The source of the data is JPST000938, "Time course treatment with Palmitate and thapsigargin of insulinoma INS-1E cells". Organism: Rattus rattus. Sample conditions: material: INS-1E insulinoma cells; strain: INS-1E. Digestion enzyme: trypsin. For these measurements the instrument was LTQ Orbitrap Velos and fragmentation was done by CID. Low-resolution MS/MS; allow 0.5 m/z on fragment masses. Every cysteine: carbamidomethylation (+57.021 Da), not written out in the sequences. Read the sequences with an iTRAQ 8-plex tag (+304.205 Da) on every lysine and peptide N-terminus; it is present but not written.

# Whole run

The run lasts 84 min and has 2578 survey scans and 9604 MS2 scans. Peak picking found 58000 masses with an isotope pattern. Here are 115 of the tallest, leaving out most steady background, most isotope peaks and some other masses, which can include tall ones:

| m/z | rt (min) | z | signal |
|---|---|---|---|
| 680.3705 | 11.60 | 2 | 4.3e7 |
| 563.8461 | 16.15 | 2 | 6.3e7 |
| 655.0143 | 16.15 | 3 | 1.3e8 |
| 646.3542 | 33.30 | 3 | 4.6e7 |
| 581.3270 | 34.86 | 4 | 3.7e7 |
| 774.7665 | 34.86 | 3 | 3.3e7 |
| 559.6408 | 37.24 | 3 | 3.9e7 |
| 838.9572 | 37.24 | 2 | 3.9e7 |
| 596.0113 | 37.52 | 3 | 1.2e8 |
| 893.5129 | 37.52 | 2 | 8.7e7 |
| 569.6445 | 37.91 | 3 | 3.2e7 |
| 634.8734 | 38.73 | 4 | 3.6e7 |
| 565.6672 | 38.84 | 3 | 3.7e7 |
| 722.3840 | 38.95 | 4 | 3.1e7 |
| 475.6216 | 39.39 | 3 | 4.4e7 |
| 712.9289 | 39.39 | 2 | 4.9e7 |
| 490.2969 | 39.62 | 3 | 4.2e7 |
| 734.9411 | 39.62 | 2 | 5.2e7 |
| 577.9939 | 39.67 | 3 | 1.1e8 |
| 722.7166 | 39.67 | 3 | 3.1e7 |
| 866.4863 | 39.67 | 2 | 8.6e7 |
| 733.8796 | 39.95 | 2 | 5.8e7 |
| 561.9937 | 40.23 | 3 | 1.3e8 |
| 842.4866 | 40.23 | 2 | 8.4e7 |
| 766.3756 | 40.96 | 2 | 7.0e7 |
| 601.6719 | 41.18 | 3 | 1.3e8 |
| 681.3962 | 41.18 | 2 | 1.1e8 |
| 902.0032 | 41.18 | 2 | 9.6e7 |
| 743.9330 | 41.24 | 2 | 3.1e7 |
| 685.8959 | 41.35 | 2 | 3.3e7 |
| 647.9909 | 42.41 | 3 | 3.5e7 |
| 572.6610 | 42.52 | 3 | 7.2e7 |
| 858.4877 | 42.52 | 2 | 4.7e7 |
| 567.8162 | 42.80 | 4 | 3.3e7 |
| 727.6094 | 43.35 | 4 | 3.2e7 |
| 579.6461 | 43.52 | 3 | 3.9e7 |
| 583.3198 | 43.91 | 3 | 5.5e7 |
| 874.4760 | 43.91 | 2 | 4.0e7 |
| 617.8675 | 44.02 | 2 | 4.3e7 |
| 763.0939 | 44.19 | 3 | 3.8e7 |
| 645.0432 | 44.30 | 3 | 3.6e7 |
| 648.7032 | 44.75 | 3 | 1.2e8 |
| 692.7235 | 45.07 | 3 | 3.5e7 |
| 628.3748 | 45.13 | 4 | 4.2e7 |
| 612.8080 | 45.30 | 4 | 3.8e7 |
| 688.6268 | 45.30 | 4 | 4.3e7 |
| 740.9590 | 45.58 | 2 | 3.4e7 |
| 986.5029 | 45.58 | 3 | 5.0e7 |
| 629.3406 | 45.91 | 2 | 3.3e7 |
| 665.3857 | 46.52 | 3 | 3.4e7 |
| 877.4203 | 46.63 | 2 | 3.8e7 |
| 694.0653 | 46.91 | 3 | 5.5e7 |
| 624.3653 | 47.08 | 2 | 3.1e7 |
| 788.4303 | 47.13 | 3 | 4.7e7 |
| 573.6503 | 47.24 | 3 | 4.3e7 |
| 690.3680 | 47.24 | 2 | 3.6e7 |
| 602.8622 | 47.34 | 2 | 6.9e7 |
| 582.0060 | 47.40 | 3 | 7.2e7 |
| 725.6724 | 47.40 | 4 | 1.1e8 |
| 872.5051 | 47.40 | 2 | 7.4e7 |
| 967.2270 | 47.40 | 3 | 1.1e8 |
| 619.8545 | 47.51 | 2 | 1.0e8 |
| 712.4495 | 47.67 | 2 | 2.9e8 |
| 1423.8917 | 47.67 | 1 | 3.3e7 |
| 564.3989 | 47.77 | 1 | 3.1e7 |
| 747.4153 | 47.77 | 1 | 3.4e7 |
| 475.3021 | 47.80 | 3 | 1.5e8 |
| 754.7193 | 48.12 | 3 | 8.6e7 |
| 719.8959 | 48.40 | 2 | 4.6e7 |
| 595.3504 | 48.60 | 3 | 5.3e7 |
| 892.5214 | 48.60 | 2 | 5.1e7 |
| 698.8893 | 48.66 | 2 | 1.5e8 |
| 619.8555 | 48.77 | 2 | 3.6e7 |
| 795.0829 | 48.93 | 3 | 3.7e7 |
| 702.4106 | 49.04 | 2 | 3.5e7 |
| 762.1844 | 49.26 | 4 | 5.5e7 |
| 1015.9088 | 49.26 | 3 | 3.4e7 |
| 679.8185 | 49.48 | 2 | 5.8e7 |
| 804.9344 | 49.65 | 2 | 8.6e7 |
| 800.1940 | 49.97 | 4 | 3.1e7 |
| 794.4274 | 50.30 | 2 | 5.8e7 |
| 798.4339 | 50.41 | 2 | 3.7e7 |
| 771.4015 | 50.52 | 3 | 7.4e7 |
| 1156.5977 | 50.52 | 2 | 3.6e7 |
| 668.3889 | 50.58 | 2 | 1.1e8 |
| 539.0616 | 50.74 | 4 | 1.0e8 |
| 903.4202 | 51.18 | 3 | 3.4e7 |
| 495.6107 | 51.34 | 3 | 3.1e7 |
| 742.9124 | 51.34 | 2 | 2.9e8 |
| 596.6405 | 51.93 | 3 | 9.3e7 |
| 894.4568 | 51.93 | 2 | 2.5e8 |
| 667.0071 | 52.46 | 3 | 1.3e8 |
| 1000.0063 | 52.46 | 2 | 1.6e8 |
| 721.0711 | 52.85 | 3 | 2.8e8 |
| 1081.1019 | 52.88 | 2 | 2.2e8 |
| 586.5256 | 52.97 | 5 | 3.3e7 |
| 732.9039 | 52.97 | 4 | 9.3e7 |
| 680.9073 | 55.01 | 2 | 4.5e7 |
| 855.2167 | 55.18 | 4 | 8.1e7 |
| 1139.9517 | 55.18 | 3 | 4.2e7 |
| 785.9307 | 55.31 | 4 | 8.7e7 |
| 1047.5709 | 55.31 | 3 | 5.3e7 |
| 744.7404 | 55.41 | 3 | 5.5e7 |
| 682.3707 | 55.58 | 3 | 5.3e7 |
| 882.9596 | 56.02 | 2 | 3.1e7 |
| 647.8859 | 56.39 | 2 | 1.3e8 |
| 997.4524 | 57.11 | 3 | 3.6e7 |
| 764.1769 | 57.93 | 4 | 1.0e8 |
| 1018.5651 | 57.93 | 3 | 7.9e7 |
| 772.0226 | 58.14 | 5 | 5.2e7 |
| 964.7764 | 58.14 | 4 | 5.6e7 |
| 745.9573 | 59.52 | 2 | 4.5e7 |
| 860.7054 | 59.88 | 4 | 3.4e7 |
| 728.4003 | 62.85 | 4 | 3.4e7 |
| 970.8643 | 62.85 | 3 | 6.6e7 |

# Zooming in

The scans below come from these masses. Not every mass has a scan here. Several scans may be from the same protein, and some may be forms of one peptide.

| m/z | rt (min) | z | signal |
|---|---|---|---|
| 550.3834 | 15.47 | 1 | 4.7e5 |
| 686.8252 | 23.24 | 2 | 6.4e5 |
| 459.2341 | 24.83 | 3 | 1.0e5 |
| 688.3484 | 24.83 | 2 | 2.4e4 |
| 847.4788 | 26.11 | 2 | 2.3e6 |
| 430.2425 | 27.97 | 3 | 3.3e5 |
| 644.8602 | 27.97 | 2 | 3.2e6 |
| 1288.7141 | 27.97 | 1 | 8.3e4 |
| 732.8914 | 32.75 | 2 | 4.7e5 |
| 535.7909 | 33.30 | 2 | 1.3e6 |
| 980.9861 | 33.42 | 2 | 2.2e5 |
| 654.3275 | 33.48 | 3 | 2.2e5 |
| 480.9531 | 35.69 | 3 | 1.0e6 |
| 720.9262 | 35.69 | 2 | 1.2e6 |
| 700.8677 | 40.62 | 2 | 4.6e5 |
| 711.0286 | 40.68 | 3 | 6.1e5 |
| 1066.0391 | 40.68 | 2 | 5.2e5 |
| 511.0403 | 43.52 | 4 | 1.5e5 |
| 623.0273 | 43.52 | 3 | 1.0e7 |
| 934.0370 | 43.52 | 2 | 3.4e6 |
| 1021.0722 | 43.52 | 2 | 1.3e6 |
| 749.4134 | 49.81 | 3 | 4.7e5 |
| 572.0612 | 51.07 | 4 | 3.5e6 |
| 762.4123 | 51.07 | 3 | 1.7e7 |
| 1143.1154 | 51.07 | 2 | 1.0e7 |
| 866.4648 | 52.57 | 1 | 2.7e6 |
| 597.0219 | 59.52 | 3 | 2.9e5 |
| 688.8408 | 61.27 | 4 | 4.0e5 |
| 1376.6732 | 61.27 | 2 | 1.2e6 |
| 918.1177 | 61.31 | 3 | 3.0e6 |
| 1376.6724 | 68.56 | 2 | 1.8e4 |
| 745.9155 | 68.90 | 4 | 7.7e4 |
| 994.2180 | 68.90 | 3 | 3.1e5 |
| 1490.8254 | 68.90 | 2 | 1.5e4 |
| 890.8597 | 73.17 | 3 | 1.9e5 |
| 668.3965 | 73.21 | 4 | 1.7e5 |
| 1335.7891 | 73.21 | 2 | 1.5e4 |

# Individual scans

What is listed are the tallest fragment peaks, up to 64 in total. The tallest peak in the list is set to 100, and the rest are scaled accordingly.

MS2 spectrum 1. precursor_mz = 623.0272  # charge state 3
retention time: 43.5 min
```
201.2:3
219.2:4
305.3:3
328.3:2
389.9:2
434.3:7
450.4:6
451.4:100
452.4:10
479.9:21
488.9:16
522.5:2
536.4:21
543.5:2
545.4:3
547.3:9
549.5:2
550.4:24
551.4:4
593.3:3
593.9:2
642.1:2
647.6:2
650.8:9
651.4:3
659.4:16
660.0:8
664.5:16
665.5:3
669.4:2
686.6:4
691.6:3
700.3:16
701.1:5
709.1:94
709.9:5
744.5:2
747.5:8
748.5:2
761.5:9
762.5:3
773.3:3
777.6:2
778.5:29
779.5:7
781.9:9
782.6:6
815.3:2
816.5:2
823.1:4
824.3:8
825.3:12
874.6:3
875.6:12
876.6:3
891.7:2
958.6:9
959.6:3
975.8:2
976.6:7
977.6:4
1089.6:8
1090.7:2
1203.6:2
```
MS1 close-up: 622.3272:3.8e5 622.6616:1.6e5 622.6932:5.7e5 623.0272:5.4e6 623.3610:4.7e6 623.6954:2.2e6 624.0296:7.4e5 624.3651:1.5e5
Possible sequences:
- ELAEQTLNNVK [99%]
From: ATP-dependent RNA helicase DDX1 (Ddx1, Q641Y8, Rattus norvegicus)
Labelled peaks: 451.4 = y(1), 709.1 = b(10)++, 778.5 = y(4), 550.4 = y(2), 536.4 = b(7)-H2O++, 479.9 = b(6)-H2O++, 488.9 = b(6)++, 664.5 = y(3), 659.4 = b(9)++, 875.6 = b(5), 452.4 = y(1) 13C, 761.5 = y(4)-NH3, 958.6 = b(6)-H2O, 547.3 = b(2), 1089.6 = b(7), 747.5 = b(4), 779.5 = y(4) 13C, 976.6 = b(6), 551.4 = y(2) 13C, 977.6 = b(6) 13C, 545.4 = b(7)++, 874.6 = y(5)-NH3, 762.5 = y(4)-NH3 13C, 665.5 = y(3) 13C, 876.6 = b(5) 13C, 891.7 = y(5), 1090.7 = b(7) 13C, 389.9 = y(4)++, 748.5 = b(4) 13C, 1203.6 = b(8)

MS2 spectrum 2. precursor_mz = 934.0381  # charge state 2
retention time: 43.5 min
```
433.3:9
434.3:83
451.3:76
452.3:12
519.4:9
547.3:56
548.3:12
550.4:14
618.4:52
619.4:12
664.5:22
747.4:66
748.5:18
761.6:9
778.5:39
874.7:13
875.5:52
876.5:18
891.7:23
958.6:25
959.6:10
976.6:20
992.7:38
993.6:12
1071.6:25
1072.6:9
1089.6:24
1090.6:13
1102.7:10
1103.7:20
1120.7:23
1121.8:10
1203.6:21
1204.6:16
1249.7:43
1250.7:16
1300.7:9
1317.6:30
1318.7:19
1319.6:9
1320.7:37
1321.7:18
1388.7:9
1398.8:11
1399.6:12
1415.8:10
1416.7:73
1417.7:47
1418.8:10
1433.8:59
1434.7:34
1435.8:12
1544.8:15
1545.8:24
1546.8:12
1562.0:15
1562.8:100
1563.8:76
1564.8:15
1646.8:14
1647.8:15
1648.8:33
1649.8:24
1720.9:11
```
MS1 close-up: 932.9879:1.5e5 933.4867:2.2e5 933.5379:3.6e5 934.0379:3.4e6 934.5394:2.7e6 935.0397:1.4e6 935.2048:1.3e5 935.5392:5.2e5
Same neutral mass as scan 1, at another charge and at about the same time. Recurring here: scan 1's b(6), b(7), b(8), y(1), y(2), y(3), y(4) and y(5).
Possible sequences:
- ELAEQTLNNVK [99%]
From: ATP-dependent RNA helicase DDX1 (Ddx1, Q641Y8, Rattus norvegicus)
Labelled peaks: 434.3 = b(1), 451.3 = y(1), 1416.7 = b(10), 747.4 = b(4), 1433.8 = y(10), 547.3 = b(2), 618.4 = b(3), 875.5 = b(5), 1417.7 = b(10) 13C, 1249.7 = y(8), 778.5 = y(4), 992.7 = y(6), 1320.7 = y(9), 1434.7 = y(10) 13C, 1317.6 = b(9), 958.6 = b(6)-H2O, 1071.6 = b(7)-H2O, 1089.6 = b(7), 1120.7 = y(7), 891.7 = y(5), 664.5 = y(3), 1203.6 = b(8), 1103.7 = y(7)-NH3, 976.6 = b(6), 1318.7 = b(9) 13C, 748.5 = b(4) 13C, 876.5 = b(5) 13C, 1321.7 = y(9) 13C, 1204.6 = b(8) 13C, 1250.7 = y(8) 13C, 550.4 = y(2), 1090.6 = b(7) 13C, 619.4 = b(3) 13C, 993.6 = y(6) 13C, 452.3 = y(1) 13C, 548.3 = b(2) 13C, 1398.8 = b(10)-H2O, 1121.8 = y(7) 13C, 959.6 = b(6)-H2O 13C, 519.4 = a(2), 1300.7 = b(9)-NH3, 433.3 = y(1)-H2O

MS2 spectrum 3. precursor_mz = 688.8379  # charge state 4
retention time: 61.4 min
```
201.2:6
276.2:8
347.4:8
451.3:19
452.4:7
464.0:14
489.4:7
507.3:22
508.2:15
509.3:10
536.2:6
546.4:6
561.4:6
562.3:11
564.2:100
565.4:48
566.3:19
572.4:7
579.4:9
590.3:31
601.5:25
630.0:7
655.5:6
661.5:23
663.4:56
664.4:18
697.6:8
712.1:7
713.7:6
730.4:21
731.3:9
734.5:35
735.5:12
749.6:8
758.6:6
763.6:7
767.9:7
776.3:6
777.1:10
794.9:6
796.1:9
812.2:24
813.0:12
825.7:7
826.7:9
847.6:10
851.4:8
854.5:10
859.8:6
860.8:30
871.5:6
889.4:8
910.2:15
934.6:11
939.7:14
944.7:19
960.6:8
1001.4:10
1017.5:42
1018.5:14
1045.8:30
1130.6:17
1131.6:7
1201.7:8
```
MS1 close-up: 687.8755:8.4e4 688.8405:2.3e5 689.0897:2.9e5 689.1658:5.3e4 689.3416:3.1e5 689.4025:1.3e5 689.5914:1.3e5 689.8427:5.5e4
Possible sequences:
- FIECYIAEQNM(ox)VSIAVGCATR [99%]
From: Transketolase (Tkt, P50137, Rattus norvegicus)
Labelled peaks: 564.2 = y(5), 663.4 = y(6), 1017.5 = b(5), 734.5 = y(7), 590.3 = y(11)++, 1045.8 = b(15)++, 860.8 = b(11)++, 601.5 = b(7)++, 812.2 = y(15)++, 507.3 = y(4), 944.7 = b(13)-H2O++, 664.4 = y(6) 13C, 1130.6 = b(6), 910.2 = b(12)++, 1018.5 = b(5) 13C, 735.5 = y(7) 13C, 934.6 = y(9), 854.5 = b(4), 847.6 = y(8), 851.4 = b(11)-H2O++, 1201.7 = b(7), 276.2 = y(2), 1131.6 = b(6) 13C, 712.1 = y(13)++, 546.4 = y(5)-H2O, 776.3 = y(14)++

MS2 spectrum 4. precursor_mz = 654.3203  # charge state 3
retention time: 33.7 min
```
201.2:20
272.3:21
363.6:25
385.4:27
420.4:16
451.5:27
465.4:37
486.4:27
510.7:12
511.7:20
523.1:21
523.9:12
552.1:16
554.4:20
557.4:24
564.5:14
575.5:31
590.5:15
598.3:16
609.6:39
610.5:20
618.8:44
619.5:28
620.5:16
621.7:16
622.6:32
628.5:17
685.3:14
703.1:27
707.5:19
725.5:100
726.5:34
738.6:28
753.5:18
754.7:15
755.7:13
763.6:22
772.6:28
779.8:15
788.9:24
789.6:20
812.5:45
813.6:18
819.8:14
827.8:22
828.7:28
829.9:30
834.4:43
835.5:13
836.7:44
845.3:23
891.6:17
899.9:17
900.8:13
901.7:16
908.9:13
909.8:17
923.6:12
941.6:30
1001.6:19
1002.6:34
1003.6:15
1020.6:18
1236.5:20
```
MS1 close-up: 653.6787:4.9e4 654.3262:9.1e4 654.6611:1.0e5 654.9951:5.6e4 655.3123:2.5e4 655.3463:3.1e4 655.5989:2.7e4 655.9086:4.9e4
Possible sequences:
- CSGPGAGEESPAATLPR [90%]
From: Membrane-associated progesterone receptor component 2 (Pgrmc2, Q5XIU9, Rattus norvegicus)
Labelled peaks: 725.5 = y(7), 812.5 = y(8), 618.8 = b(10)++, 836.7 = b(15)-H2O++, 834.4 = b(6), 465.4 = b(1), 726.5 = y(7) 13C, 575.5 = b(9)++, 941.6 = y(9), 738.6 = b(13)++, 385.4 = y(3), 486.4 = y(4), 703.1 = b(12)++, 557.4 = y(5), 788.9 = b(14)++, 272.3 = y(2), 1236.5 = b(10), 707.5 = y(7)-H2O, 813.6 = y(8) 13C, 1020.6 = b(8), 628.5 = y(6), 891.6 = b(7), 564.5 = y(11)++, 835.5 = b(6) 13C, 923.6 = y(9)-H2O

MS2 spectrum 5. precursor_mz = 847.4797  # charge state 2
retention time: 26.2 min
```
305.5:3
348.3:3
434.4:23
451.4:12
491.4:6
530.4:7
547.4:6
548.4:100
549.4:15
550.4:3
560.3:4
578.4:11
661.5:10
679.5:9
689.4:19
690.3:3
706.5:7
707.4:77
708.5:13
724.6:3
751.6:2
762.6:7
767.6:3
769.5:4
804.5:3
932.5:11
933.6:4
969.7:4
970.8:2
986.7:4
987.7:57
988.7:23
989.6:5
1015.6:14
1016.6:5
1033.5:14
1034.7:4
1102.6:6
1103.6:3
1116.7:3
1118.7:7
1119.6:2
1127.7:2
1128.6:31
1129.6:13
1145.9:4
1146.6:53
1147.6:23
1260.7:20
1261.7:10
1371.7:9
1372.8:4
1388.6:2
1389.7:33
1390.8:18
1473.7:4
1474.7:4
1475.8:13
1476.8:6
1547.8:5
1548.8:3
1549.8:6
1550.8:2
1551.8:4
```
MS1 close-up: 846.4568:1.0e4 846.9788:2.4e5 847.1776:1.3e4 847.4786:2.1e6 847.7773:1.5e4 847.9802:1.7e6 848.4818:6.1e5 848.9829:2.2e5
Possible sequences:
- EGSEPQTLPK [99%]
From: Calpastatin (Cast, P27321, Rattus norvegicus)
Labelled peaks: 548.4 = y(2), 707.4 = b(4), 987.7 = y(6), 1146.6 = b(8), 1128.6 = b(8)-H2O, 988.7 = y(6) 13C, 1147.6 = b(8) 13C, 434.4 = b(1) or y(1)-NH3, 1260.7 = y(9), 689.4 = b(4)-H2O, 549.4 = y(2) 13C, 1015.6 = b(7)-H2O, 1033.5 = b(7), 708.5 = b(4) 13C, 451.4 = y(1), 578.4 = b(3), 932.5 = b(6), 661.5 = y(3), 1261.7 = y(9) 13C, 679.5 = a(4), 762.6 = y(4), 1118.7 = a(8), 530.4 = y(2)-H2O, 491.4 = b(2), 969.7 = y(6)-H2O, 560.3 = b(3)-H2O, 933.6 = b(6) 13C, 1034.7 = b(7) 13C, 1116.7 = y(7), 804.5 = b(5), 970.8 = y(6)-H2O 13C

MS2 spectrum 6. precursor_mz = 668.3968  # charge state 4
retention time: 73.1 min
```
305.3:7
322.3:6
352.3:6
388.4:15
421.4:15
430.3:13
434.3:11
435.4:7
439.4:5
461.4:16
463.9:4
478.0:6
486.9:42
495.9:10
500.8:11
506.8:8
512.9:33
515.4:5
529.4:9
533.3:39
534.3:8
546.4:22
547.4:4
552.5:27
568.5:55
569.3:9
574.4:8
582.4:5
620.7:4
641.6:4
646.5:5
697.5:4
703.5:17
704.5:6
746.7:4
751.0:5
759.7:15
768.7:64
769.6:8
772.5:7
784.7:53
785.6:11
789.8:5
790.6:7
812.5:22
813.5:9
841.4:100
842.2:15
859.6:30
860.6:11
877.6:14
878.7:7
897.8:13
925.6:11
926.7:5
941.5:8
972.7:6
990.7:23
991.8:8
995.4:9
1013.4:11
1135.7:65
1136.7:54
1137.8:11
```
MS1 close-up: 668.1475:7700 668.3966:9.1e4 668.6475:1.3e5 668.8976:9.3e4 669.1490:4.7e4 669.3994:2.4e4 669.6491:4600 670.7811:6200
Possible sequences:
- EVLGSSLIKPLLDDFLFR [99%]
From: ubiquitinyl hydrolase 1 (Usp24, A0A8I6A2B7, Rattus norvegicus)
Labelled peaks: 841.4 = y(11)++, 1135.7 = y(9), 768.7 = b(9)++, 568.5 = y(9)++, 1136.7 = y(9) 13C, 784.7 = y(10)++, 533.3 = b(2), 859.6 = b(6)-H2O, 552.5 = b(8)++, 990.7 = b(7), 812.5 = y(6), 703.5 = b(4), 759.7 = b(9)-H2O++, 877.6 = b(6), 897.8 = y(12)++, 434.3 = b(1), 1013.4 = y(15)++, 925.6 = y(7), 860.6 = b(6)-H2O 13C, 813.5 = y(6) 13C, 941.5 = y(13)++, 534.3 = b(2) 13C, 991.8 = b(7) 13C, 878.7 = b(6) 13C, 772.5 = b(5)-H2O, 790.6 = b(5), 305.3 = y(2)-NH3, 972.7 = b(7)-H2O, 322.3 = y(2), 704.5 = b(4) 13C, 926.7 = y(7) 13C, 515.4 = b(2)-H2O, 646.5 = b(3), 582.4 = y(4), 697.5 = y(5)

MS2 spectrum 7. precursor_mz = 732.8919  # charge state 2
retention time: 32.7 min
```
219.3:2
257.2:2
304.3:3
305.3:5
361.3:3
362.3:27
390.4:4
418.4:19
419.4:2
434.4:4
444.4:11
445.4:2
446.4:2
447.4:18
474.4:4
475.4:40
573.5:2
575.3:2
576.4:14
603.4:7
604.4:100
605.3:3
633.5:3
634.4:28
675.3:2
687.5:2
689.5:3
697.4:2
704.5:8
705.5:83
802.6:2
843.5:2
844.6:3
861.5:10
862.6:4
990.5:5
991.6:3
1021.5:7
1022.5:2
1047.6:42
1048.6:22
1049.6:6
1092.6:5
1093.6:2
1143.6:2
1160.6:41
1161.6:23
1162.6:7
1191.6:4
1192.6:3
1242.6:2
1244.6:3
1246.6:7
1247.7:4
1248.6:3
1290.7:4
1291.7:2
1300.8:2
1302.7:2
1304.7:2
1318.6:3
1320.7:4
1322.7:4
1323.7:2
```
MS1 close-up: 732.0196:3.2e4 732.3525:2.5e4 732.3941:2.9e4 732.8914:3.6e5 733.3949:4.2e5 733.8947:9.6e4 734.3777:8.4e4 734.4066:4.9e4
Possible sequences:
- LGEQCEAVVR [99%]
From: Integrator complex subunit 7 (Ints7, A0ABK0LTG8, Rattus norvegicus)
Labelled peaks: 604.4 = b(3), 1047.6 = y(9), 475.4 = b(2), 1048.6 = y(9) 13C, 418.4 = b(1), 447.4 = a(2), 576.4 = a(3), 444.4 = y(4), 861.5 = y(7), 704.5 = a(4), 1021.5 = b(6), 990.5 = y(8), 1092.6 = b(7), 1191.6 = b(8), 390.4 = a(1), 862.6 = y(7) 13C, 1290.7 = b(9), 605.3 = b(3) 13C, 991.6 = y(8) 13C, 1192.6 = b(8) 13C, 419.4 = b(1) 13C, 573.5 = y(5), 843.5 = y(7)-H2O, 1022.5 = b(6) 13C, 1291.7 = b(9) 13C, 1093.6 = b(7) 13C, 257.2 = y(2)-NH3, 445.4 = y(4) 13C

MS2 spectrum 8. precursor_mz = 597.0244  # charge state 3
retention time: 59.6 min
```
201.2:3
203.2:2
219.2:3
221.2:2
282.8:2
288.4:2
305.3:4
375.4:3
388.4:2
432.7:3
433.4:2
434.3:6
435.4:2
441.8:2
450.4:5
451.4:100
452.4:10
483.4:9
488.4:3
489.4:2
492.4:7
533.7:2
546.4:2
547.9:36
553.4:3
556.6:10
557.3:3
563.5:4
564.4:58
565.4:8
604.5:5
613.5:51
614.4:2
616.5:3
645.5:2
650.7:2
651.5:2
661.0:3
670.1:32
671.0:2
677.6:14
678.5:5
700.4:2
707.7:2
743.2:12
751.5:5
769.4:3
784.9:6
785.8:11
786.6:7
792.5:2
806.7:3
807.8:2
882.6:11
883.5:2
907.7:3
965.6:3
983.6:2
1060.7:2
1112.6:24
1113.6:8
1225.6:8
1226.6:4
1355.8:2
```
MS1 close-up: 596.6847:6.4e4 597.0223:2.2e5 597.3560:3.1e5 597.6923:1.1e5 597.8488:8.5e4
Possible sequences:
- EFSTLTELLK [99%]
From: Zinc finger ZZ-type and EF-hand domain containing 1 (Zzef1, D3ZG78, Rattus norvegicus)
Labelled peaks: 451.4 = y(1), 564.4 = y(2), 613.5 = b(8)++, 547.9 = b(7)-H2O++, 670.1 = b(9)++, 1112.6 = b(7), 677.6 = y(3), 882.6 = b(5), 452.4 = y(1) 13C, 556.6 = b(7)++, 483.4 = b(6)-H2O++, 565.4 = y(2) 13C, 1113.6 = b(7) 13C, 1225.6 = b(8), 492.4 = b(6)++, 434.3 = b(1), 604.5 = b(8)-H2O++, 751.5 = b(4)-H2O, 1226.6 = b(8) 13C, 563.5 = b(2)-H2O, 553.4 = a(2), 661.0 = b(9)-H2O++, 965.6 = b(6)-H2O, 769.4 = b(4), 907.7 = y(5), 806.7 = y(4), 983.6 = b(6), 546.4 = y(2)-H2O, 883.5 = b(5) 13C, 435.4 = b(1) 13C

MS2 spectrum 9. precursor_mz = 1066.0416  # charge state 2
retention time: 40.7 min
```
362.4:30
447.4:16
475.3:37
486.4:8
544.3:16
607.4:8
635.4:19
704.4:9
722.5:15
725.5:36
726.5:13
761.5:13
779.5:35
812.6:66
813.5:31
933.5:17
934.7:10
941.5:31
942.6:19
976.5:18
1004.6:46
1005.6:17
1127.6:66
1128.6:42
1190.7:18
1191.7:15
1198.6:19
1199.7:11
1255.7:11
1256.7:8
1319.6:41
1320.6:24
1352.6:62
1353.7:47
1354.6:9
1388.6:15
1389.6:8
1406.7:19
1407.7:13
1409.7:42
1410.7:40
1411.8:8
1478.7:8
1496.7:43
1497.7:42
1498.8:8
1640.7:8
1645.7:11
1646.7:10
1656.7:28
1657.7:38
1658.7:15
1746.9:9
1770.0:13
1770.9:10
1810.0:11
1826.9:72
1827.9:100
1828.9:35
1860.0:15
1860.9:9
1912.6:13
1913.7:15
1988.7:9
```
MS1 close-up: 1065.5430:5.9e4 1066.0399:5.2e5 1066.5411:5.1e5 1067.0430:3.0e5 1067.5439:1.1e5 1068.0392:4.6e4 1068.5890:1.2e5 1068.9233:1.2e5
Against scan 4, the neutral mass is about 170.13 Da heavier. Recurring here: scan 4's y(4), y(7), y(8) and y(9). Moved by the same mass: that scan's b(1) to 635.4 (b(3) here), b(6) to 1004.6 (b(8) here), b(8) to 1190.7 (b(10) here), b(10) to 1406.7 (b(12) here).
Possible sequences:
- GLCSGPGAGEESPAATLPR [99%]
From: Membrane-associated progesterone receptor component 2 (Pgrmc2, Q5XIU9, Rattus norvegicus)
Labelled peaks: 812.6 = y(8), 1127.6 = y(11), 1352.6 = y(14), 1353.7 = y(14) 13C, 1004.6 = b(8), 1496.7 = y(16), 1497.7 = y(16) 13C, 1409.7 = y(15), 1128.6 = y(11) 13C, 1319.6 = b(11), 1410.7 = y(15) 13C, 475.3 = b(2), 725.5 = y(7), 779.5 = b(5), 941.5 = y(9), 813.5 = y(8) 13C, 362.4 = b(1), 1656.7 = y(17), 1320.6 = b(11) 13C, 1198.6 = y(12), 635.4 = b(3), 942.6 = y(9) 13C, 1406.7 = b(12), 976.5 = a(8), 1190.7 = b(10), 1005.6 = b(8) 13C, 933.5 = b(7), 447.4 = a(2), 722.5 = b(4), 1191.7 = b(10) 13C, 1860.0 = b(17), 1388.6 = b(12)-H2O, 726.5 = y(7) 13C, 1770.0 = y(18), 761.5 = b(5)-H2O, 1407.7 = b(12) 13C, 1199.7 = y(12) 13C, 1255.7 = y(13), 1645.7 = b(15), 1646.7 = b(15) 13C, 1770.9 = y(18) 13C, 934.7 = b(7) 13C, 704.4 = b(4)-H2O, 1746.9 = b(16), 1860.9 = b(17) 13C, 607.4 = a(3), 1389.6 = b(12)-H2O 13C, 1256.7 = y(13) 13C, 486.4 = y(4), 1478.7 = y(16)-H2O

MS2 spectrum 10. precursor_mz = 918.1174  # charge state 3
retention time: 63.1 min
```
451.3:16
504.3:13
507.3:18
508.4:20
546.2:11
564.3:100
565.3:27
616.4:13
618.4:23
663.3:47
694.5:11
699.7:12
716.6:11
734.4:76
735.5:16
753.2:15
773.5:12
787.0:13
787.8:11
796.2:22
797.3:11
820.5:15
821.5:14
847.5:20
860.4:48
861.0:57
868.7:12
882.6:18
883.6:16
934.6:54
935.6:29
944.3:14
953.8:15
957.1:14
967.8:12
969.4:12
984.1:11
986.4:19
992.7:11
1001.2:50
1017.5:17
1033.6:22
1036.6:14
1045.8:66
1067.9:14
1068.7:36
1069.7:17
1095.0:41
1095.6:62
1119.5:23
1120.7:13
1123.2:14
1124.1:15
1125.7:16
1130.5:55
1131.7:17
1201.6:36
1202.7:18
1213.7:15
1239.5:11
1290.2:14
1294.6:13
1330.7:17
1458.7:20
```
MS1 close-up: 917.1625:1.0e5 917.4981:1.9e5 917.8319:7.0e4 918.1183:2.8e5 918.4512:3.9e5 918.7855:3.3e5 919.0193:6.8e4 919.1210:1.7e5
The same neutral mass as scan 3, at another charge, but 2 min later. Recurring here: that scan's b(11)++, b(15)++, y(4), y(5), y(6), y(7), y(8) and y(9).
Possible sequences:
- FIECYIAEQNM(ox)VSIAVGCATR [99%]
From: Transketolase (Tkt, P50137, Rattus norvegicus)
Labelled peaks: 564.3 = y(5), 734.4 = y(7), 1045.8 = b(15)++, 1130.5 = b(6), 934.6 = y(9), 1001.2 = b(14)-H2O++, 860.4 = b(11)++, 663.3 = y(6), 1095.0 = b(16)++ or y(19)++, 1201.6 = b(7), 935.6 = y(9) 13C, 565.3 = y(5) 13C, 1033.6 = y(10), 847.5 = y(8), 1458.7 = b(9), 507.3 = y(4), 1202.7 = b(7) 13C, 1131.7 = b(6) 13C, 1017.5 = b(5), 1330.7 = b(8), 735.5 = y(7) 13C, 953.8 = b(13)++, 1036.6 = b(15)-H2O++, 1294.6 = y(12), 787.0 = b(10)++, 868.7 = y(16)++, 546.2 = y(5)-H2O, 694.5 = b(3)

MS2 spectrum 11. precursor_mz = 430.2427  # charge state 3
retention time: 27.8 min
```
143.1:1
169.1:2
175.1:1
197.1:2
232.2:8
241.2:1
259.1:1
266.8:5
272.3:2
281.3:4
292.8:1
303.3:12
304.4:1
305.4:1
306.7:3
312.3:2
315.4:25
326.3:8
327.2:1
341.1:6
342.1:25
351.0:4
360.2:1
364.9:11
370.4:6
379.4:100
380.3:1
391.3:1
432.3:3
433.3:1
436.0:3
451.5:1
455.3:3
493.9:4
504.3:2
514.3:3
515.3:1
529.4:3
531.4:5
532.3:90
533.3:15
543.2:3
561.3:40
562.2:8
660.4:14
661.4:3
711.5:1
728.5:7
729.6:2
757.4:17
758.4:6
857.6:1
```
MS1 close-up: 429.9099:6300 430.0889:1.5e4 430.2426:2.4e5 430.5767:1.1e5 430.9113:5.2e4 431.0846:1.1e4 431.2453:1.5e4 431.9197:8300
Possible sequences:
- NLPVEEAGR [99%]
From: Catalase (Cat, P04762, Rattus norvegicus)
Labelled peaks: 379.4 = y(7)++, 532.3 = b(2), 561.3 = y(5), 315.4 = b(3)++, 757.4 = y(7), 533.3 = b(2) 13C, 660.4 = y(6), 303.3 = y(3), 364.9 = b(4)++, 562.2 = y(5) 13C, 232.2 = y(2), 728.5 = b(4), 758.4 = y(7) 13C, 281.3 = y(5)++, 493.9 = b(6)++, 661.4 = y(6) 13C, 514.3 = b(2)-H2O, 529.4 = b(7)++, 436.0 = y(8)++, 432.3 = y(4), 272.3 = y(5)-H2O++, 729.6 = b(4) 13C, 515.3 = b(2)-H2O 13C, 857.6 = b(5), 433.3 = y(4) 13C

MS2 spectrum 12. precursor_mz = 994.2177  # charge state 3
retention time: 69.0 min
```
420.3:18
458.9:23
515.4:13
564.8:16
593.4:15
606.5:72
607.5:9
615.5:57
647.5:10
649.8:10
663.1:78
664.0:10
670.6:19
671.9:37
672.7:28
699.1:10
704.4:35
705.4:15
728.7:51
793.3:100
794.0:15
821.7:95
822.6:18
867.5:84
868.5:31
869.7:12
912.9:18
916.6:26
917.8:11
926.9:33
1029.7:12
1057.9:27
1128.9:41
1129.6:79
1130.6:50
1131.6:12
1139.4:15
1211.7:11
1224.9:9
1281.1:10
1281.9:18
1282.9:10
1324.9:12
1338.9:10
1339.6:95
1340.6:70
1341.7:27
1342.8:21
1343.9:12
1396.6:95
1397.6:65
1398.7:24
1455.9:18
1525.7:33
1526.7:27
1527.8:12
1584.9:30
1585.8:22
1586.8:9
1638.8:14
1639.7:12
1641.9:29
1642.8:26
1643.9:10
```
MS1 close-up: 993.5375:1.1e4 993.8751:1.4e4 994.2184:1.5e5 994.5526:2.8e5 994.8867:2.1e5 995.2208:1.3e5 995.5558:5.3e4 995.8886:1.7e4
Possible sequences:
- INRIDIVTLLEGPIFDYGNISGTR [99%]
From: Ankyrin-3 (Ank3, O70511, Rattus norvegicus)
Labelled peaks: 793.3 = b(11)++, 1339.6 = y(12), 821.7 = b(12)++, 1396.6 = y(13), 867.5 = y(8), 1129.6 = y(10), 1340.6 = y(12) 13C, 1397.6 = y(13) 13C, 615.5 = b(8)++, 728.7 = b(10)++, 1130.6 = y(10) 13C, 1128.9 = b(7), 671.9 = b(9)++, 704.4 = y(7), 926.9 = y(17)++ or b(14)++, 1525.7 = y(14), 868.5 = y(8) 13C, 1584.9 = b(11), 1641.9 = b(12), 1526.7 = y(14) 13C, 1057.9 = b(16)++, 1642.8 = b(12) 13C, 916.6 = b(5), 458.9 = b(5)++, 1585.8 = b(11) 13C, 670.6 = y(12)++, 1455.9 = b(10), 420.3 = y(4), 564.8 = b(7)++, 1139.4 = b(17)++, 705.4 = y(7) 13C, 1638.8 = y(15), 1639.7 = y(15) 13C, 1324.9 = b(21)++, 1029.7 = b(6), 1211.7 = b(8)-H2O, 917.8 = b(5) 13C, 1281.1 = b(20)++, 699.1 = y(13)++, 647.5 = y(6), 1224.9 = b(19)++

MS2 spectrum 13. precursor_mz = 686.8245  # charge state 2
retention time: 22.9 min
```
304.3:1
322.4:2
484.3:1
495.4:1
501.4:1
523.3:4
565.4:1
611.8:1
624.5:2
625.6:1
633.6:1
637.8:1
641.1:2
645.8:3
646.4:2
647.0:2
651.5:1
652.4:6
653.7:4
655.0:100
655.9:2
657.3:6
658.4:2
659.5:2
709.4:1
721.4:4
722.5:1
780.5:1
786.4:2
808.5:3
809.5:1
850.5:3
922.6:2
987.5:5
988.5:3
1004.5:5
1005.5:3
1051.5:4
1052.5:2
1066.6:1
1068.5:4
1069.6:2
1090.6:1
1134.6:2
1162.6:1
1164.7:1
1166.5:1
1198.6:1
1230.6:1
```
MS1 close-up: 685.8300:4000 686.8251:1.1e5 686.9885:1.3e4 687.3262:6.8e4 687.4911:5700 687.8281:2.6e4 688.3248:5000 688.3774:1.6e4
Possible sequences:
- W(diox)EGVNM(ox)ER [40%]
From: Electron transfer flavoprotein-ubiquinone oxidoreductase, mitochondrial (Etfdh, Q6UPE1, Rattus norvegicus), if the peptide is right
Labelled peaks: 652.4 = b(2), 721.4 = y(6), 523.3 = b(1), 1051.5 = b(6)-H2O, 808.5 = b(4), 850.5 = y(7), 1069.6 = b(6), 922.6 = b(5), 809.5 = b(4) 13C, 722.5 = y(6) 13C, 1198.6 = b(7), 304.3 = y(2)

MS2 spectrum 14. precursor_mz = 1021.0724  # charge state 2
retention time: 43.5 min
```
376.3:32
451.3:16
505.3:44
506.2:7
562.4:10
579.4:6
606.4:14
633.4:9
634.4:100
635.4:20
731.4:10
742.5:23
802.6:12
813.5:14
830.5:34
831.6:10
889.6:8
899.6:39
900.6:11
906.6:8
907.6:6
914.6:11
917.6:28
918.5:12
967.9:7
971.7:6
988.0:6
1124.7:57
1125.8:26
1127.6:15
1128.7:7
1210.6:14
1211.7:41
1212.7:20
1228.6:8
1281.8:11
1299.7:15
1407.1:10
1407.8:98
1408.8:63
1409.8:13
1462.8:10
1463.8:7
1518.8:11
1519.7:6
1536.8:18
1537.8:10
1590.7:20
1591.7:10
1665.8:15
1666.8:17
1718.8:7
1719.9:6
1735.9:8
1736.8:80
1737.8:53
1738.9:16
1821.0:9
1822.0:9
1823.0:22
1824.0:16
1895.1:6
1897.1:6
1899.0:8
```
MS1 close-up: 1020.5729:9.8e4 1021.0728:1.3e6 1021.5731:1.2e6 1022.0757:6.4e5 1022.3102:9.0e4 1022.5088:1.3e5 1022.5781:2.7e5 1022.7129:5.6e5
Possible sequences:
- AEEPVSPLTAYQK [99%]
From: Ankyrin-3 (Ank3, O70511, Rattus norvegicus)
Labelled peaks: 634.4 = b(3), 1407.8 = y(10), 1408.8 = y(10) 13C, 1124.7 = y(7), 505.3 = b(2), 1211.7 = y(8), 899.6 = b(6)-H2O, 830.5 = b(5), 376.3 = b(1), 917.6 = b(6), 1125.8 = y(7) 13C, 742.5 = y(3), 1590.7 = b(12), 635.4 = b(3) 13C, 1212.7 = y(8) 13C, 1536.8 = y(11), 1666.8 = y(12) 13C, 451.3 = y(1), 1665.8 = y(12), 1127.6 = b(8), 1299.7 = b(10), 813.5 = y(4), 606.4 = a(3), 1210.6 = b(9)-H2O, 802.6 = a(5), 918.5 = b(6) 13C, 914.6 = y(5), 1518.8 = y(11)-H2O, 900.6 = b(6)-H2O 13C, 1281.8 = b(10)-H2O, 831.6 = b(5) 13C, 731.4 = b(4), 562.4 = y(2)-NH3, 1537.8 = y(11) 13C, 1591.7 = b(12) 13C, 1462.8 = b(11), 1228.6 = b(9), 889.6 = a(6), 1463.8 = b(11) 13C, 506.2 = b(2) 13C, 1128.7 = b(8) 13C, 579.4 = y(2)

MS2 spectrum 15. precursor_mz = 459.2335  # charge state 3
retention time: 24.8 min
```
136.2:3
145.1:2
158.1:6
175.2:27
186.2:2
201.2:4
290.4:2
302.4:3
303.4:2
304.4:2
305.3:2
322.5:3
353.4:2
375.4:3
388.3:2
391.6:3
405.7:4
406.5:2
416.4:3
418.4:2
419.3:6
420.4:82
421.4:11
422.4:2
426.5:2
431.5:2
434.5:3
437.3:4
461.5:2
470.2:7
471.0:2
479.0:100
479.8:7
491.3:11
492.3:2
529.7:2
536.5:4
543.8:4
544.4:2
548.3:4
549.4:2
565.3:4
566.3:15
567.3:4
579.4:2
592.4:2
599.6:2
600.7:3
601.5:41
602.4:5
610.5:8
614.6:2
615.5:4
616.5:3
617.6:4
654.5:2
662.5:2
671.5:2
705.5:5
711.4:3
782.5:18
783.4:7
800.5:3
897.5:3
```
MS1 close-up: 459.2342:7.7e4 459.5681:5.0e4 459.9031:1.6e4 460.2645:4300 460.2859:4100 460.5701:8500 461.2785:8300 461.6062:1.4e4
Possible sequences:
- DAYREFDR [99%]
From: Rho GTPase activating protein 1 (Arhgap1, A0A0G2JYR5, Rattus norvegicus)
Labelled peaks: 479.0 = y(7)++, 420.4 = b(1), 601.5 = b(7)++, 175.2 = y(1), 782.5 = a(4), 566.3 = y(4), 491.3 = b(2), 421.4 = b(1) 13C, 419.3 = y(3)-H2O, 158.1 = y(1)-NH3, 405.7 = b(4)++, 548.3 = y(4)-H2O, 567.3 = y(4) 13C, 437.3 = y(3), 136.2 = Imm-Y, 492.3 = b(2) 13C, 549.4 = y(4)-H2O 13C

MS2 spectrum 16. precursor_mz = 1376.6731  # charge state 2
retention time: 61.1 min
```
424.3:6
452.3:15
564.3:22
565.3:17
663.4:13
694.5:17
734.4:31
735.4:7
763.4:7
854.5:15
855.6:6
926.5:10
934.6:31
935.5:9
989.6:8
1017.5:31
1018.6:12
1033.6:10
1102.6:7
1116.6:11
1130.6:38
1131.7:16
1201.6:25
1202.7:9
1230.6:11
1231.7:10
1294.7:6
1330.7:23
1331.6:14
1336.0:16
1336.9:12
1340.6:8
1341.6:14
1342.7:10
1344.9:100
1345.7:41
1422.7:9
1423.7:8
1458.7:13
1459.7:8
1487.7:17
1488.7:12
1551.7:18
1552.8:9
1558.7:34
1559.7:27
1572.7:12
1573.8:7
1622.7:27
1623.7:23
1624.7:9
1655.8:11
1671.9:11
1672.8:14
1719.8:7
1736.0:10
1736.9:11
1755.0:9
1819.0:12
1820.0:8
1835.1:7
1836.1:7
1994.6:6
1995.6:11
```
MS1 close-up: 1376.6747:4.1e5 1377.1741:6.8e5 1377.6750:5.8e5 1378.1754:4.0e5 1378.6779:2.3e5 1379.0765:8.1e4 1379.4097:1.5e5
Same neutral mass as scan 10, at another charge, but 2 min earlier. Shared peaks include that scan's b(8), b(9), y(5), y(6), y(7), y(9), y(10) and y(12).
Possible sequences:
- FIECYIAEQNM(ox)VSIAVGCATR [99%]
From: Transketolase (Tkt, P50137, Rattus norvegicus)
Labelled peaks: 1130.6 = b(6), 734.4 = y(7), 934.6 = y(9), 1017.5 = b(5), 1622.7 = y(15), 1201.6 = b(7), 1330.7 = b(8), 1623.7 = y(15) 13C, 564.3 = y(5), 1551.7 = y(14), 694.5 = b(3), 1131.7 = b(6) 13C, 854.5 = b(4), 452.3 = b(1), 1331.6 = b(8) 13C, 663.4 = y(6), 1458.7 = b(9), 1018.6 = b(5) 13C, 1572.7 = b(10), 1819.0 = b(12), 1736.9 = y(16) 13C, 1736.0 = y(16), 1033.6 = y(10), 1552.8 = y(14) 13C, 1202.7 = b(7) 13C, 935.5 = y(9) 13C, 1422.7 = y(13), 989.6 = a(5), 1820.0 = b(12) 13C, 1459.7 = b(9) 13C, 1423.7 = y(13) 13C, 735.4 = y(7) 13C, 1719.8 = b(11), 1573.8 = b(10) 13C, 1102.6 = a(6), 1294.7 = y(12), 424.3 = a(1), 855.6 = b(4) 13C

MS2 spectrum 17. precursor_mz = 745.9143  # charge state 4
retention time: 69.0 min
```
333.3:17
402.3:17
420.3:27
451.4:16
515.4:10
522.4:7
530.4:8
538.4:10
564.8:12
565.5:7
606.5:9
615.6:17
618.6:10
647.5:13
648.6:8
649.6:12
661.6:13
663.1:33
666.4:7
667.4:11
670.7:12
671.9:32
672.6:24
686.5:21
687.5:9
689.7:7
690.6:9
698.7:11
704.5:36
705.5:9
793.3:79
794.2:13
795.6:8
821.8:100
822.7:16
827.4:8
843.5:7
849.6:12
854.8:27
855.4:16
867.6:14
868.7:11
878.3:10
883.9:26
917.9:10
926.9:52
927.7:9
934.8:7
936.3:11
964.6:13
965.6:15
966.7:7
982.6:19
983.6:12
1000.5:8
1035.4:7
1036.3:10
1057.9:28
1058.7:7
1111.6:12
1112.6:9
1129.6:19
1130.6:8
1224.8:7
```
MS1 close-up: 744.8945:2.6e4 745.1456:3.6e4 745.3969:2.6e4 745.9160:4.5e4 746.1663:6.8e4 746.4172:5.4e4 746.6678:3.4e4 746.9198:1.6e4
Same neutral mass as scan 12, in a different charge state and at about the same time. The peaks in common include scan 12's b(12)++, b(16)++, y(4), y(6), y(7), y(8), y(10) and y(12)++.
Possible sequences:
- INRIDIVTLLEGPIFDYGNISGTR [99%]
From: Ankyrin-3 (Ank3, O70511, Rattus norvegicus)
Labelled peaks: 821.8 = b(12)++, 793.3 = b(11)++, 926.9 = b(14)++, 704.5 = y(7), 671.9 = b(9)++, 1057.9 = b(16)++, 420.3 = y(4), 686.5 = y(7)-H2O, 1129.6 = y(10), 982.6 = y(9), 402.3 = y(4)-H2O, 615.6 = b(8)++, 333.3 = y(3), 867.6 = y(8), 647.5 = y(6), 964.6 = y(9)-H2O, 849.6 = y(8)-H2O, 670.7 = y(12)++, 1111.6 = y(10)-H2O, 983.6 = y(9) 13C, 687.5 = y(7)-H2O 13C, 705.5 = y(7) 13C, 1000.5 = b(15)++, 1130.6 = y(10) 13C

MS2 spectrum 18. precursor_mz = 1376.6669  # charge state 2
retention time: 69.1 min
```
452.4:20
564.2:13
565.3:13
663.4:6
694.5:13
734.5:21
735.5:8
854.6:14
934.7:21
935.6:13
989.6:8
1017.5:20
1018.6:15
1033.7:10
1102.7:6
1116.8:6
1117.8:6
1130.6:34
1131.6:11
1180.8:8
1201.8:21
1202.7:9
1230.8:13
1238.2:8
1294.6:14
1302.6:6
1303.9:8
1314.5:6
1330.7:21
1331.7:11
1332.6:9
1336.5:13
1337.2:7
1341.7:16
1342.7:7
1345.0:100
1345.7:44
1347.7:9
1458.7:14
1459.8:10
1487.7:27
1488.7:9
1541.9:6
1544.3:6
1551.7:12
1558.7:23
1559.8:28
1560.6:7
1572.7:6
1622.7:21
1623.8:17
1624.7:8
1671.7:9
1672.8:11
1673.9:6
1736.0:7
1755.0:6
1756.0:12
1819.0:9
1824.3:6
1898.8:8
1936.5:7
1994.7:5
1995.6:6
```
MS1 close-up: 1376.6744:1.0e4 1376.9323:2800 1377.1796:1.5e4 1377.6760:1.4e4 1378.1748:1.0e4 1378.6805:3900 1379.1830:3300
The same neutral mass as scan 3, in a different charge state, but 8 min later. The peaks in common include scan 3's b(4), b(5), b(6), b(7), y(5), y(6), y(7) and y(9).
Possible sequences:
- FIECYIAEQNM(ox)VSIAVGCATR [99%]
From: Transketolase (Tkt, P50137, Rattus norvegicus)
Labelled peaks: 1130.6 = b(6), 1201.8 = b(7), 934.7 = y(9), 1622.7 = y(15), 734.5 = y(7), 1330.7 = b(8), 452.4 = b(1), 1017.5 = b(5), 1623.8 = y(15) 13C, 1018.6 = b(5) 13C, 854.6 = b(4), 1458.7 = b(9), 1294.6 = y(12), 694.5 = b(3), 935.6 = y(9) 13C, 565.3 = b(2), 564.2 = y(5), 1551.7 = y(14), 1331.7 = b(8) 13C, 1131.6 = b(6) 13C, 1459.8 = b(9) 13C, 1033.7 = y(10), 1202.7 = b(7) 13C, 1819.0 = b(12), 1898.8 = y(17), 735.5 = y(7) 13C, 1180.8 = y(11), 989.6 = a(5), 1736.0 = y(16), 1302.6 = a(8), 1102.7 = a(6), 663.4 = y(6), 1572.7 = b(10)

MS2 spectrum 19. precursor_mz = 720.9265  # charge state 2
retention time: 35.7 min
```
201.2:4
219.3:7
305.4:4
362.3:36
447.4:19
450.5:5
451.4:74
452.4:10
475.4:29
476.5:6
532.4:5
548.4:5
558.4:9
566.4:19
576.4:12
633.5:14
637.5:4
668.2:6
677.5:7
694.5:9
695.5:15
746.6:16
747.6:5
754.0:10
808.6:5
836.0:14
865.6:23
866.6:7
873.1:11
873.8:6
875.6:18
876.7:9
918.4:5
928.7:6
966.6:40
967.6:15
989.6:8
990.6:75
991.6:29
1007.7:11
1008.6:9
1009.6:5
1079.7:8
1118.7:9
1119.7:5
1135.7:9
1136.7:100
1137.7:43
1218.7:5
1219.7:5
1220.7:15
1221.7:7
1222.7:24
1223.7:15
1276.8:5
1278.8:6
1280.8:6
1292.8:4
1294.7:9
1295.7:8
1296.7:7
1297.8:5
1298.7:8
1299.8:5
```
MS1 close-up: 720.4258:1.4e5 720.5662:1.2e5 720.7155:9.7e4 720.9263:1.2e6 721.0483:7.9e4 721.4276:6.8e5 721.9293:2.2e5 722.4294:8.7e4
Possible sequences:
- GITGIEDK [99%]
From: Transketolase (Tkt, P50137, Rattus norvegicus)
Labelled peaks: 990.6 = b(7), 451.4 = y(1), 966.6 = y(6), 362.3 = b(1), 475.4 = b(2), 991.6 = b(7) 13C, 865.6 = y(5), 566.4 = y(2), 447.4 = a(2), 875.6 = b(6), 746.6 = b(5), 695.5 = y(3), 967.6 = y(6) 13C, 633.5 = b(4), 576.4 = b(3), 452.4 = y(1) 13C, 558.4 = b(3)-H2O, 876.7 = b(6) 13C, 1079.7 = y(7), 866.6 = y(5) 13C, 677.5 = y(3)-H2O, 476.5 = b(2) 13C, 747.6 = b(5) 13C, 808.6 = y(4)

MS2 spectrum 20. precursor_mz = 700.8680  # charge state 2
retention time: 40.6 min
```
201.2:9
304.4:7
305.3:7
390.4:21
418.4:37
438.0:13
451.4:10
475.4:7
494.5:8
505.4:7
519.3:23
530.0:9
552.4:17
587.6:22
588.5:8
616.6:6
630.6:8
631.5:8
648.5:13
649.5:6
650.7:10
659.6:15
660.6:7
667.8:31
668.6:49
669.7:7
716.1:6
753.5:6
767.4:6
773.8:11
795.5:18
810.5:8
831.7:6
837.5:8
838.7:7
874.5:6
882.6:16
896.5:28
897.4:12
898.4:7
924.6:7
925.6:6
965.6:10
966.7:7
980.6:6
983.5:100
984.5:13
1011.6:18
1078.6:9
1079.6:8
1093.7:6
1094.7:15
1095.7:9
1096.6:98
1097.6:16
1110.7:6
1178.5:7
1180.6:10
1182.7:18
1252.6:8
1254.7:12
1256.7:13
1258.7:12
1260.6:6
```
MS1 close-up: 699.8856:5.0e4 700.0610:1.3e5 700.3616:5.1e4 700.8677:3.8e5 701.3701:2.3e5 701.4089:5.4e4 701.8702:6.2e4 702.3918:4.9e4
Possible sequences:
- LSTFEETNR [99%]
From: Outer dense fiber protein 2 (Odf2, Q6AYX5, Rattus norvegicus)
Labelled peaks: 983.5 = y(8), 418.4 = b(1), 896.5 = y(7), 519.3 = y(4), 390.4 = a(1) or y(3), 1011.6 = b(6), 795.5 = y(6), 882.6 = b(5), 1094.7 = b(7)-H2O, 984.5 = y(8) 13C, 648.5 = y(5), 897.4 = y(7) 13C, 965.6 = y(8)-H2O, 1095.7 = b(7)-H2O 13C, 966.7 = y(8)-H2O 13C, 505.4 = b(2), 753.5 = b(4), 649.5 = y(5) 13C

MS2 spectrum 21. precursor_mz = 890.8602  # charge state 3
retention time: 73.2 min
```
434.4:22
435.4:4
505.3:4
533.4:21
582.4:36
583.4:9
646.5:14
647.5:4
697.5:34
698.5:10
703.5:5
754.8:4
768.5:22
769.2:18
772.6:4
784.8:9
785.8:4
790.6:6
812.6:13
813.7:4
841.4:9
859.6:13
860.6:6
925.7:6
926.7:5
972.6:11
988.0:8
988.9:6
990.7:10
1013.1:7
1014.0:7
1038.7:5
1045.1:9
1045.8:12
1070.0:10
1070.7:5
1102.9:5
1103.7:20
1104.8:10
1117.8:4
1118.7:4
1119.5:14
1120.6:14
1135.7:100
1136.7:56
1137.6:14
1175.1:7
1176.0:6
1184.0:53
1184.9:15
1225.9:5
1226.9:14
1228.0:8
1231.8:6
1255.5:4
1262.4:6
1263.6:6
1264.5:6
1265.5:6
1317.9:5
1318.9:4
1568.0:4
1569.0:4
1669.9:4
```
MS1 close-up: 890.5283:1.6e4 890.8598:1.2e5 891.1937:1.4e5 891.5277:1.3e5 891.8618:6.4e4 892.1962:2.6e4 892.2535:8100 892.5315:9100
The same neutral mass as scan 6, at another charge and at about the same time. Recurring here: that scan's y(4), y(5), y(6), y(7), y(9), y(10)++, y(11)++ and y(15)++.
Possible sequences:
- EVLGSSLIKPLLDDFLFR [99%]
From: ubiquitinyl hydrolase 1 (Usp24, A0A8I6A2B7, Rattus norvegicus)
Labelled peaks: 1135.7 = y(9), 1136.7 = y(9) 13C, 582.4 = y(4), 697.5 = y(5), 768.5 = b(9)++, 434.4 = b(1), 533.4 = b(2), 1103.7 = b(8), 1119.5 = y(17)++, 646.5 = b(3), 859.6 = b(6)-H2O, 812.6 = y(6), 972.6 = b(7)-H2O, 1070.0 = y(16)++, 698.5 = y(5) 13C, 990.7 = b(7), 1104.8 = b(8) 13C, 583.4 = y(4) 13C, 841.4 = y(11)++, 784.8 = y(10)++, 1045.1 = b(14)++, 988.0 = b(13)++, 1013.1 = y(15)++, 925.7 = y(7), 790.6 = b(5), 860.6 = b(6)-H2O 13C, 1038.7 = y(8), 703.5 = b(4), 1568.0 = y(10), 647.5 = b(3) 13C, 1569.0 = y(10) 13C, 505.3 = a(2), 772.6 = b(5)-H2O, 813.7 = y(6) 13C

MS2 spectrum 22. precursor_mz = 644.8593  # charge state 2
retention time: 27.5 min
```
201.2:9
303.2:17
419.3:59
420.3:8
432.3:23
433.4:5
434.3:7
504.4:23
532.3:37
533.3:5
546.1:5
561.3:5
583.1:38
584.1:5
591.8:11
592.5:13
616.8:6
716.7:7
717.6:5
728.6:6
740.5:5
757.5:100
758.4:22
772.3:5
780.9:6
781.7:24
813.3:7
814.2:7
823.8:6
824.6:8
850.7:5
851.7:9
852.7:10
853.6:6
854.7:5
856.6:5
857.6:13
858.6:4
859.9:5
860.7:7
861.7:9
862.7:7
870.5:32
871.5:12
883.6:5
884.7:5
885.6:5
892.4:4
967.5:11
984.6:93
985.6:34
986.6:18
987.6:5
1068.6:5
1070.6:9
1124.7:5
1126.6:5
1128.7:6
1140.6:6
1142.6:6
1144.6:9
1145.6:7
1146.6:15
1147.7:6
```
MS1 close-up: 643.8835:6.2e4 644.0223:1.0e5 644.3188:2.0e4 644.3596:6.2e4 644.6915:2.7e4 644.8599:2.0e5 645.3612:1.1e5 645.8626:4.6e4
Same neutral mass as scan 11, in a different charge state and at about the same time. Recurring here: scan 11's b(2), b(4), b(5), y(3), y(4), y(5) and y(7).
Possible sequences:
- NLPVEEAGR [99%]
From: Catalase (Cat, P04762, Rattus norvegicus)
Labelled peaks: 757.5 = y(7), 419.3 = b(1), 532.3 = b(2), 870.5 = y(8), 504.4 = a(2), 432.3 = y(4), 758.4 = y(7) 13C, 303.2 = y(3), 857.6 = b(5), 871.5 = y(8) 13C, 420.3 = b(1) 13C, 728.6 = b(4), 533.3 = b(2) 13C, 561.3 = y(5), 433.4 = y(4) 13C, 740.5 = y(7)-NH3, 858.6 = b(5) 13C

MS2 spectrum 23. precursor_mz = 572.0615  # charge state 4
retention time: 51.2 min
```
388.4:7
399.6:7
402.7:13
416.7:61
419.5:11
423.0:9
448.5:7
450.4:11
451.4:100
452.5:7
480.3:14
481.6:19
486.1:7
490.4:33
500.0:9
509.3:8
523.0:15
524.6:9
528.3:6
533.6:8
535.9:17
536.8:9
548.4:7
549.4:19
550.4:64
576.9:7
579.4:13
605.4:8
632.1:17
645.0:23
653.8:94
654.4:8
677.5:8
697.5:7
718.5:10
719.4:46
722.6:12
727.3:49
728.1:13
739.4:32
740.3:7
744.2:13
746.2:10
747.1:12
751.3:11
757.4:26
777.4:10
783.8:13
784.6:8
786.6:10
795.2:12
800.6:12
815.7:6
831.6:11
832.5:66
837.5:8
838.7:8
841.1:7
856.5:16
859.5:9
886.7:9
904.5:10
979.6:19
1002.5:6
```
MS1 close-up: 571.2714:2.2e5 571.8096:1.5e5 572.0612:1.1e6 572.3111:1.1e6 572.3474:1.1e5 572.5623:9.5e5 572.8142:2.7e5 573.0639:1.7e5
Possible sequences:
- NEGNIFPNPEATFVK [99%]
From: FACT complex subunit (Supt16h, D4A4J0, Rattus norvegicus)
Labelled peaks: 451.4 = y(1), 653.8 = y(9)++, 832.5 = b(5), 550.4 = y(2), 416.7 = b(5)++, 727.3 = y(10)++, 719.4 = b(4), 490.4 = b(6)++, 979.6 = b(6), 795.2 = b(12)++, 500.0 = y(6)++, 859.5 = b(13)-H2O++, 605.4 = b(3) or y(8)++, 697.5 = y(3), 452.5 = y(1) 13C, 841.1 = y(12)++

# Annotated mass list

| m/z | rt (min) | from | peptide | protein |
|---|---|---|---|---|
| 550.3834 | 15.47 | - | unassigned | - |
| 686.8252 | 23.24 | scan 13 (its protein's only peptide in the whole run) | W(diox)EGVNM(ox)ER (only a guess) | Etfdh, if the peptide is right (rests on one peptide) |
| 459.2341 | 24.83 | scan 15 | DAYREFDR | Arhgap1 |
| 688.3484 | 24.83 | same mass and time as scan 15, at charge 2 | DAYREFDR | Arhgap1 |
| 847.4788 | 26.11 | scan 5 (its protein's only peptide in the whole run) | EGSEPQTLPK | Cast (rests on one peptide) |
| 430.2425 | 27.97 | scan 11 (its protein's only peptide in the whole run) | NLPVEEAGR | Cat (rests on one peptide) |
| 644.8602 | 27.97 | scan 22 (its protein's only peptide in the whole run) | NLPVEEAGR | Cat (rests on one peptide) |
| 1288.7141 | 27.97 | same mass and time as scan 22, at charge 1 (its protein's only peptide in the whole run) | NLPVEEAGR | Cat (rests on one peptide) |
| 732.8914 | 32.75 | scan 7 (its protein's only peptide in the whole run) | LGEQCEAVVR | Ints7 (rests on one peptide) |
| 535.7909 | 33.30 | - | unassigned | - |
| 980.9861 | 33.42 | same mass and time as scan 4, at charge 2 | CSGPGAGEESPAATLPR | Pgrmc2 |
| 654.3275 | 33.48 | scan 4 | CSGPGAGEESPAATLPR | Pgrmc2 |
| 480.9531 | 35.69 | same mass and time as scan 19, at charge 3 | GITGIEDK | Tkt |
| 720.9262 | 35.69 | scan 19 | GITGIEDK | Tkt |
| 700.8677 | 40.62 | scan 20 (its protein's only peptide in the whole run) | LSTFEETNR | Odf2 (rests on one peptide) |
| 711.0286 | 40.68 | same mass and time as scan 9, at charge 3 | GLCSGPGAGEESPAATLPR | Pgrmc2 |
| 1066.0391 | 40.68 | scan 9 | GLCSGPGAGEESPAATLPR | Pgrmc2 |
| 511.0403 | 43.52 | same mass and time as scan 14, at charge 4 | AEEPVSPLTAYQK | Ank3 |
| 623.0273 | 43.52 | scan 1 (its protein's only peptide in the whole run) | ELAEQTLNNVK | Ddx1 (rests on one peptide) |
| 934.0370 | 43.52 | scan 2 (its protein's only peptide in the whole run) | ELAEQTLNNVK | Ddx1 (rests on one peptide) |
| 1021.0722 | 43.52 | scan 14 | AEEPVSPLTAYQK | Ank3 |
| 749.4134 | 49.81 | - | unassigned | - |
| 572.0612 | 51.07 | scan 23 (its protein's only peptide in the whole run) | NEGNIFPNPEATFVK | Supt16h (rests on one peptide) |
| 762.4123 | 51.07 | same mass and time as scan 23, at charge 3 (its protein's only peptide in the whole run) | NEGNIFPNPEATFVK | Supt16h (rests on one peptide) |
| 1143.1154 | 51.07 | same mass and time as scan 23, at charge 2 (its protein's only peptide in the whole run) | NEGNIFPNPEATFVK | Supt16h (rests on one peptide) |
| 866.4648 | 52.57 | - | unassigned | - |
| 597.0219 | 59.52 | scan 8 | EFSTLTELLK | Zzef1 |
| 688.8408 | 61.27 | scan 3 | FIECYIAEQNM(ox)VSIAVGCATR | Tkt |
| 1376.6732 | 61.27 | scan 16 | FIECYIAEQNM(ox)VSIAVGCATR | Tkt |
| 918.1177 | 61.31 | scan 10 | FIECYIAEQNM(ox)VSIAVGCATR | Tkt |
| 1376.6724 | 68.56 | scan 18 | FIECYIAEQNM(ox)VSIAVGCATR | Tkt |
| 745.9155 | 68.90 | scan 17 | INRIDIVTLLEGPIFDYGNISGTR | Ank3 |
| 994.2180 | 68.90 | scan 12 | INRIDIVTLLEGPIFDYGNISGTR | Ank3 |
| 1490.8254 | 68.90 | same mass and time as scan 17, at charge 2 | INRIDIVTLLEGPIFDYGNISGTR | Ank3 |
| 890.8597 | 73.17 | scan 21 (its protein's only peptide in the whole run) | EVLGSSLIKPLLDDFLFR | Usp24 (rests on one peptide) |
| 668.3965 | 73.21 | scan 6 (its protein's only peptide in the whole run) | EVLGSSLIKPLLDDFLFR | Usp24 (rests on one peptide) |
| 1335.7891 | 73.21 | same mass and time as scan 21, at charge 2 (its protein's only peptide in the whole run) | EVLGSSLIKPLLDDFLFR | Usp24 (rests on one peptide) |

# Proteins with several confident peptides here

- Scans 3, 10, 16, 18 and 19: 2 peptides of Transketolase (Tkt, P50137, Rattus norvegicus). These scans cover residues 247-254 and 359-379 of its 623 residues.
- Scans 4 and 9: 2 peptides of Membrane-associated progesterone receptor component 2 (Pgrmc2, Q5XIU9, Rattus norvegicus). These scans cover residues 73-91 of its 217 residues.
- Scans 12, 14 and 17: 2 peptides of Ankyrin-3 (Ank3, O70511, Rattus norvegicus). These scans cover residues 2407-2430 and 2539-2551 of its 2622 residues.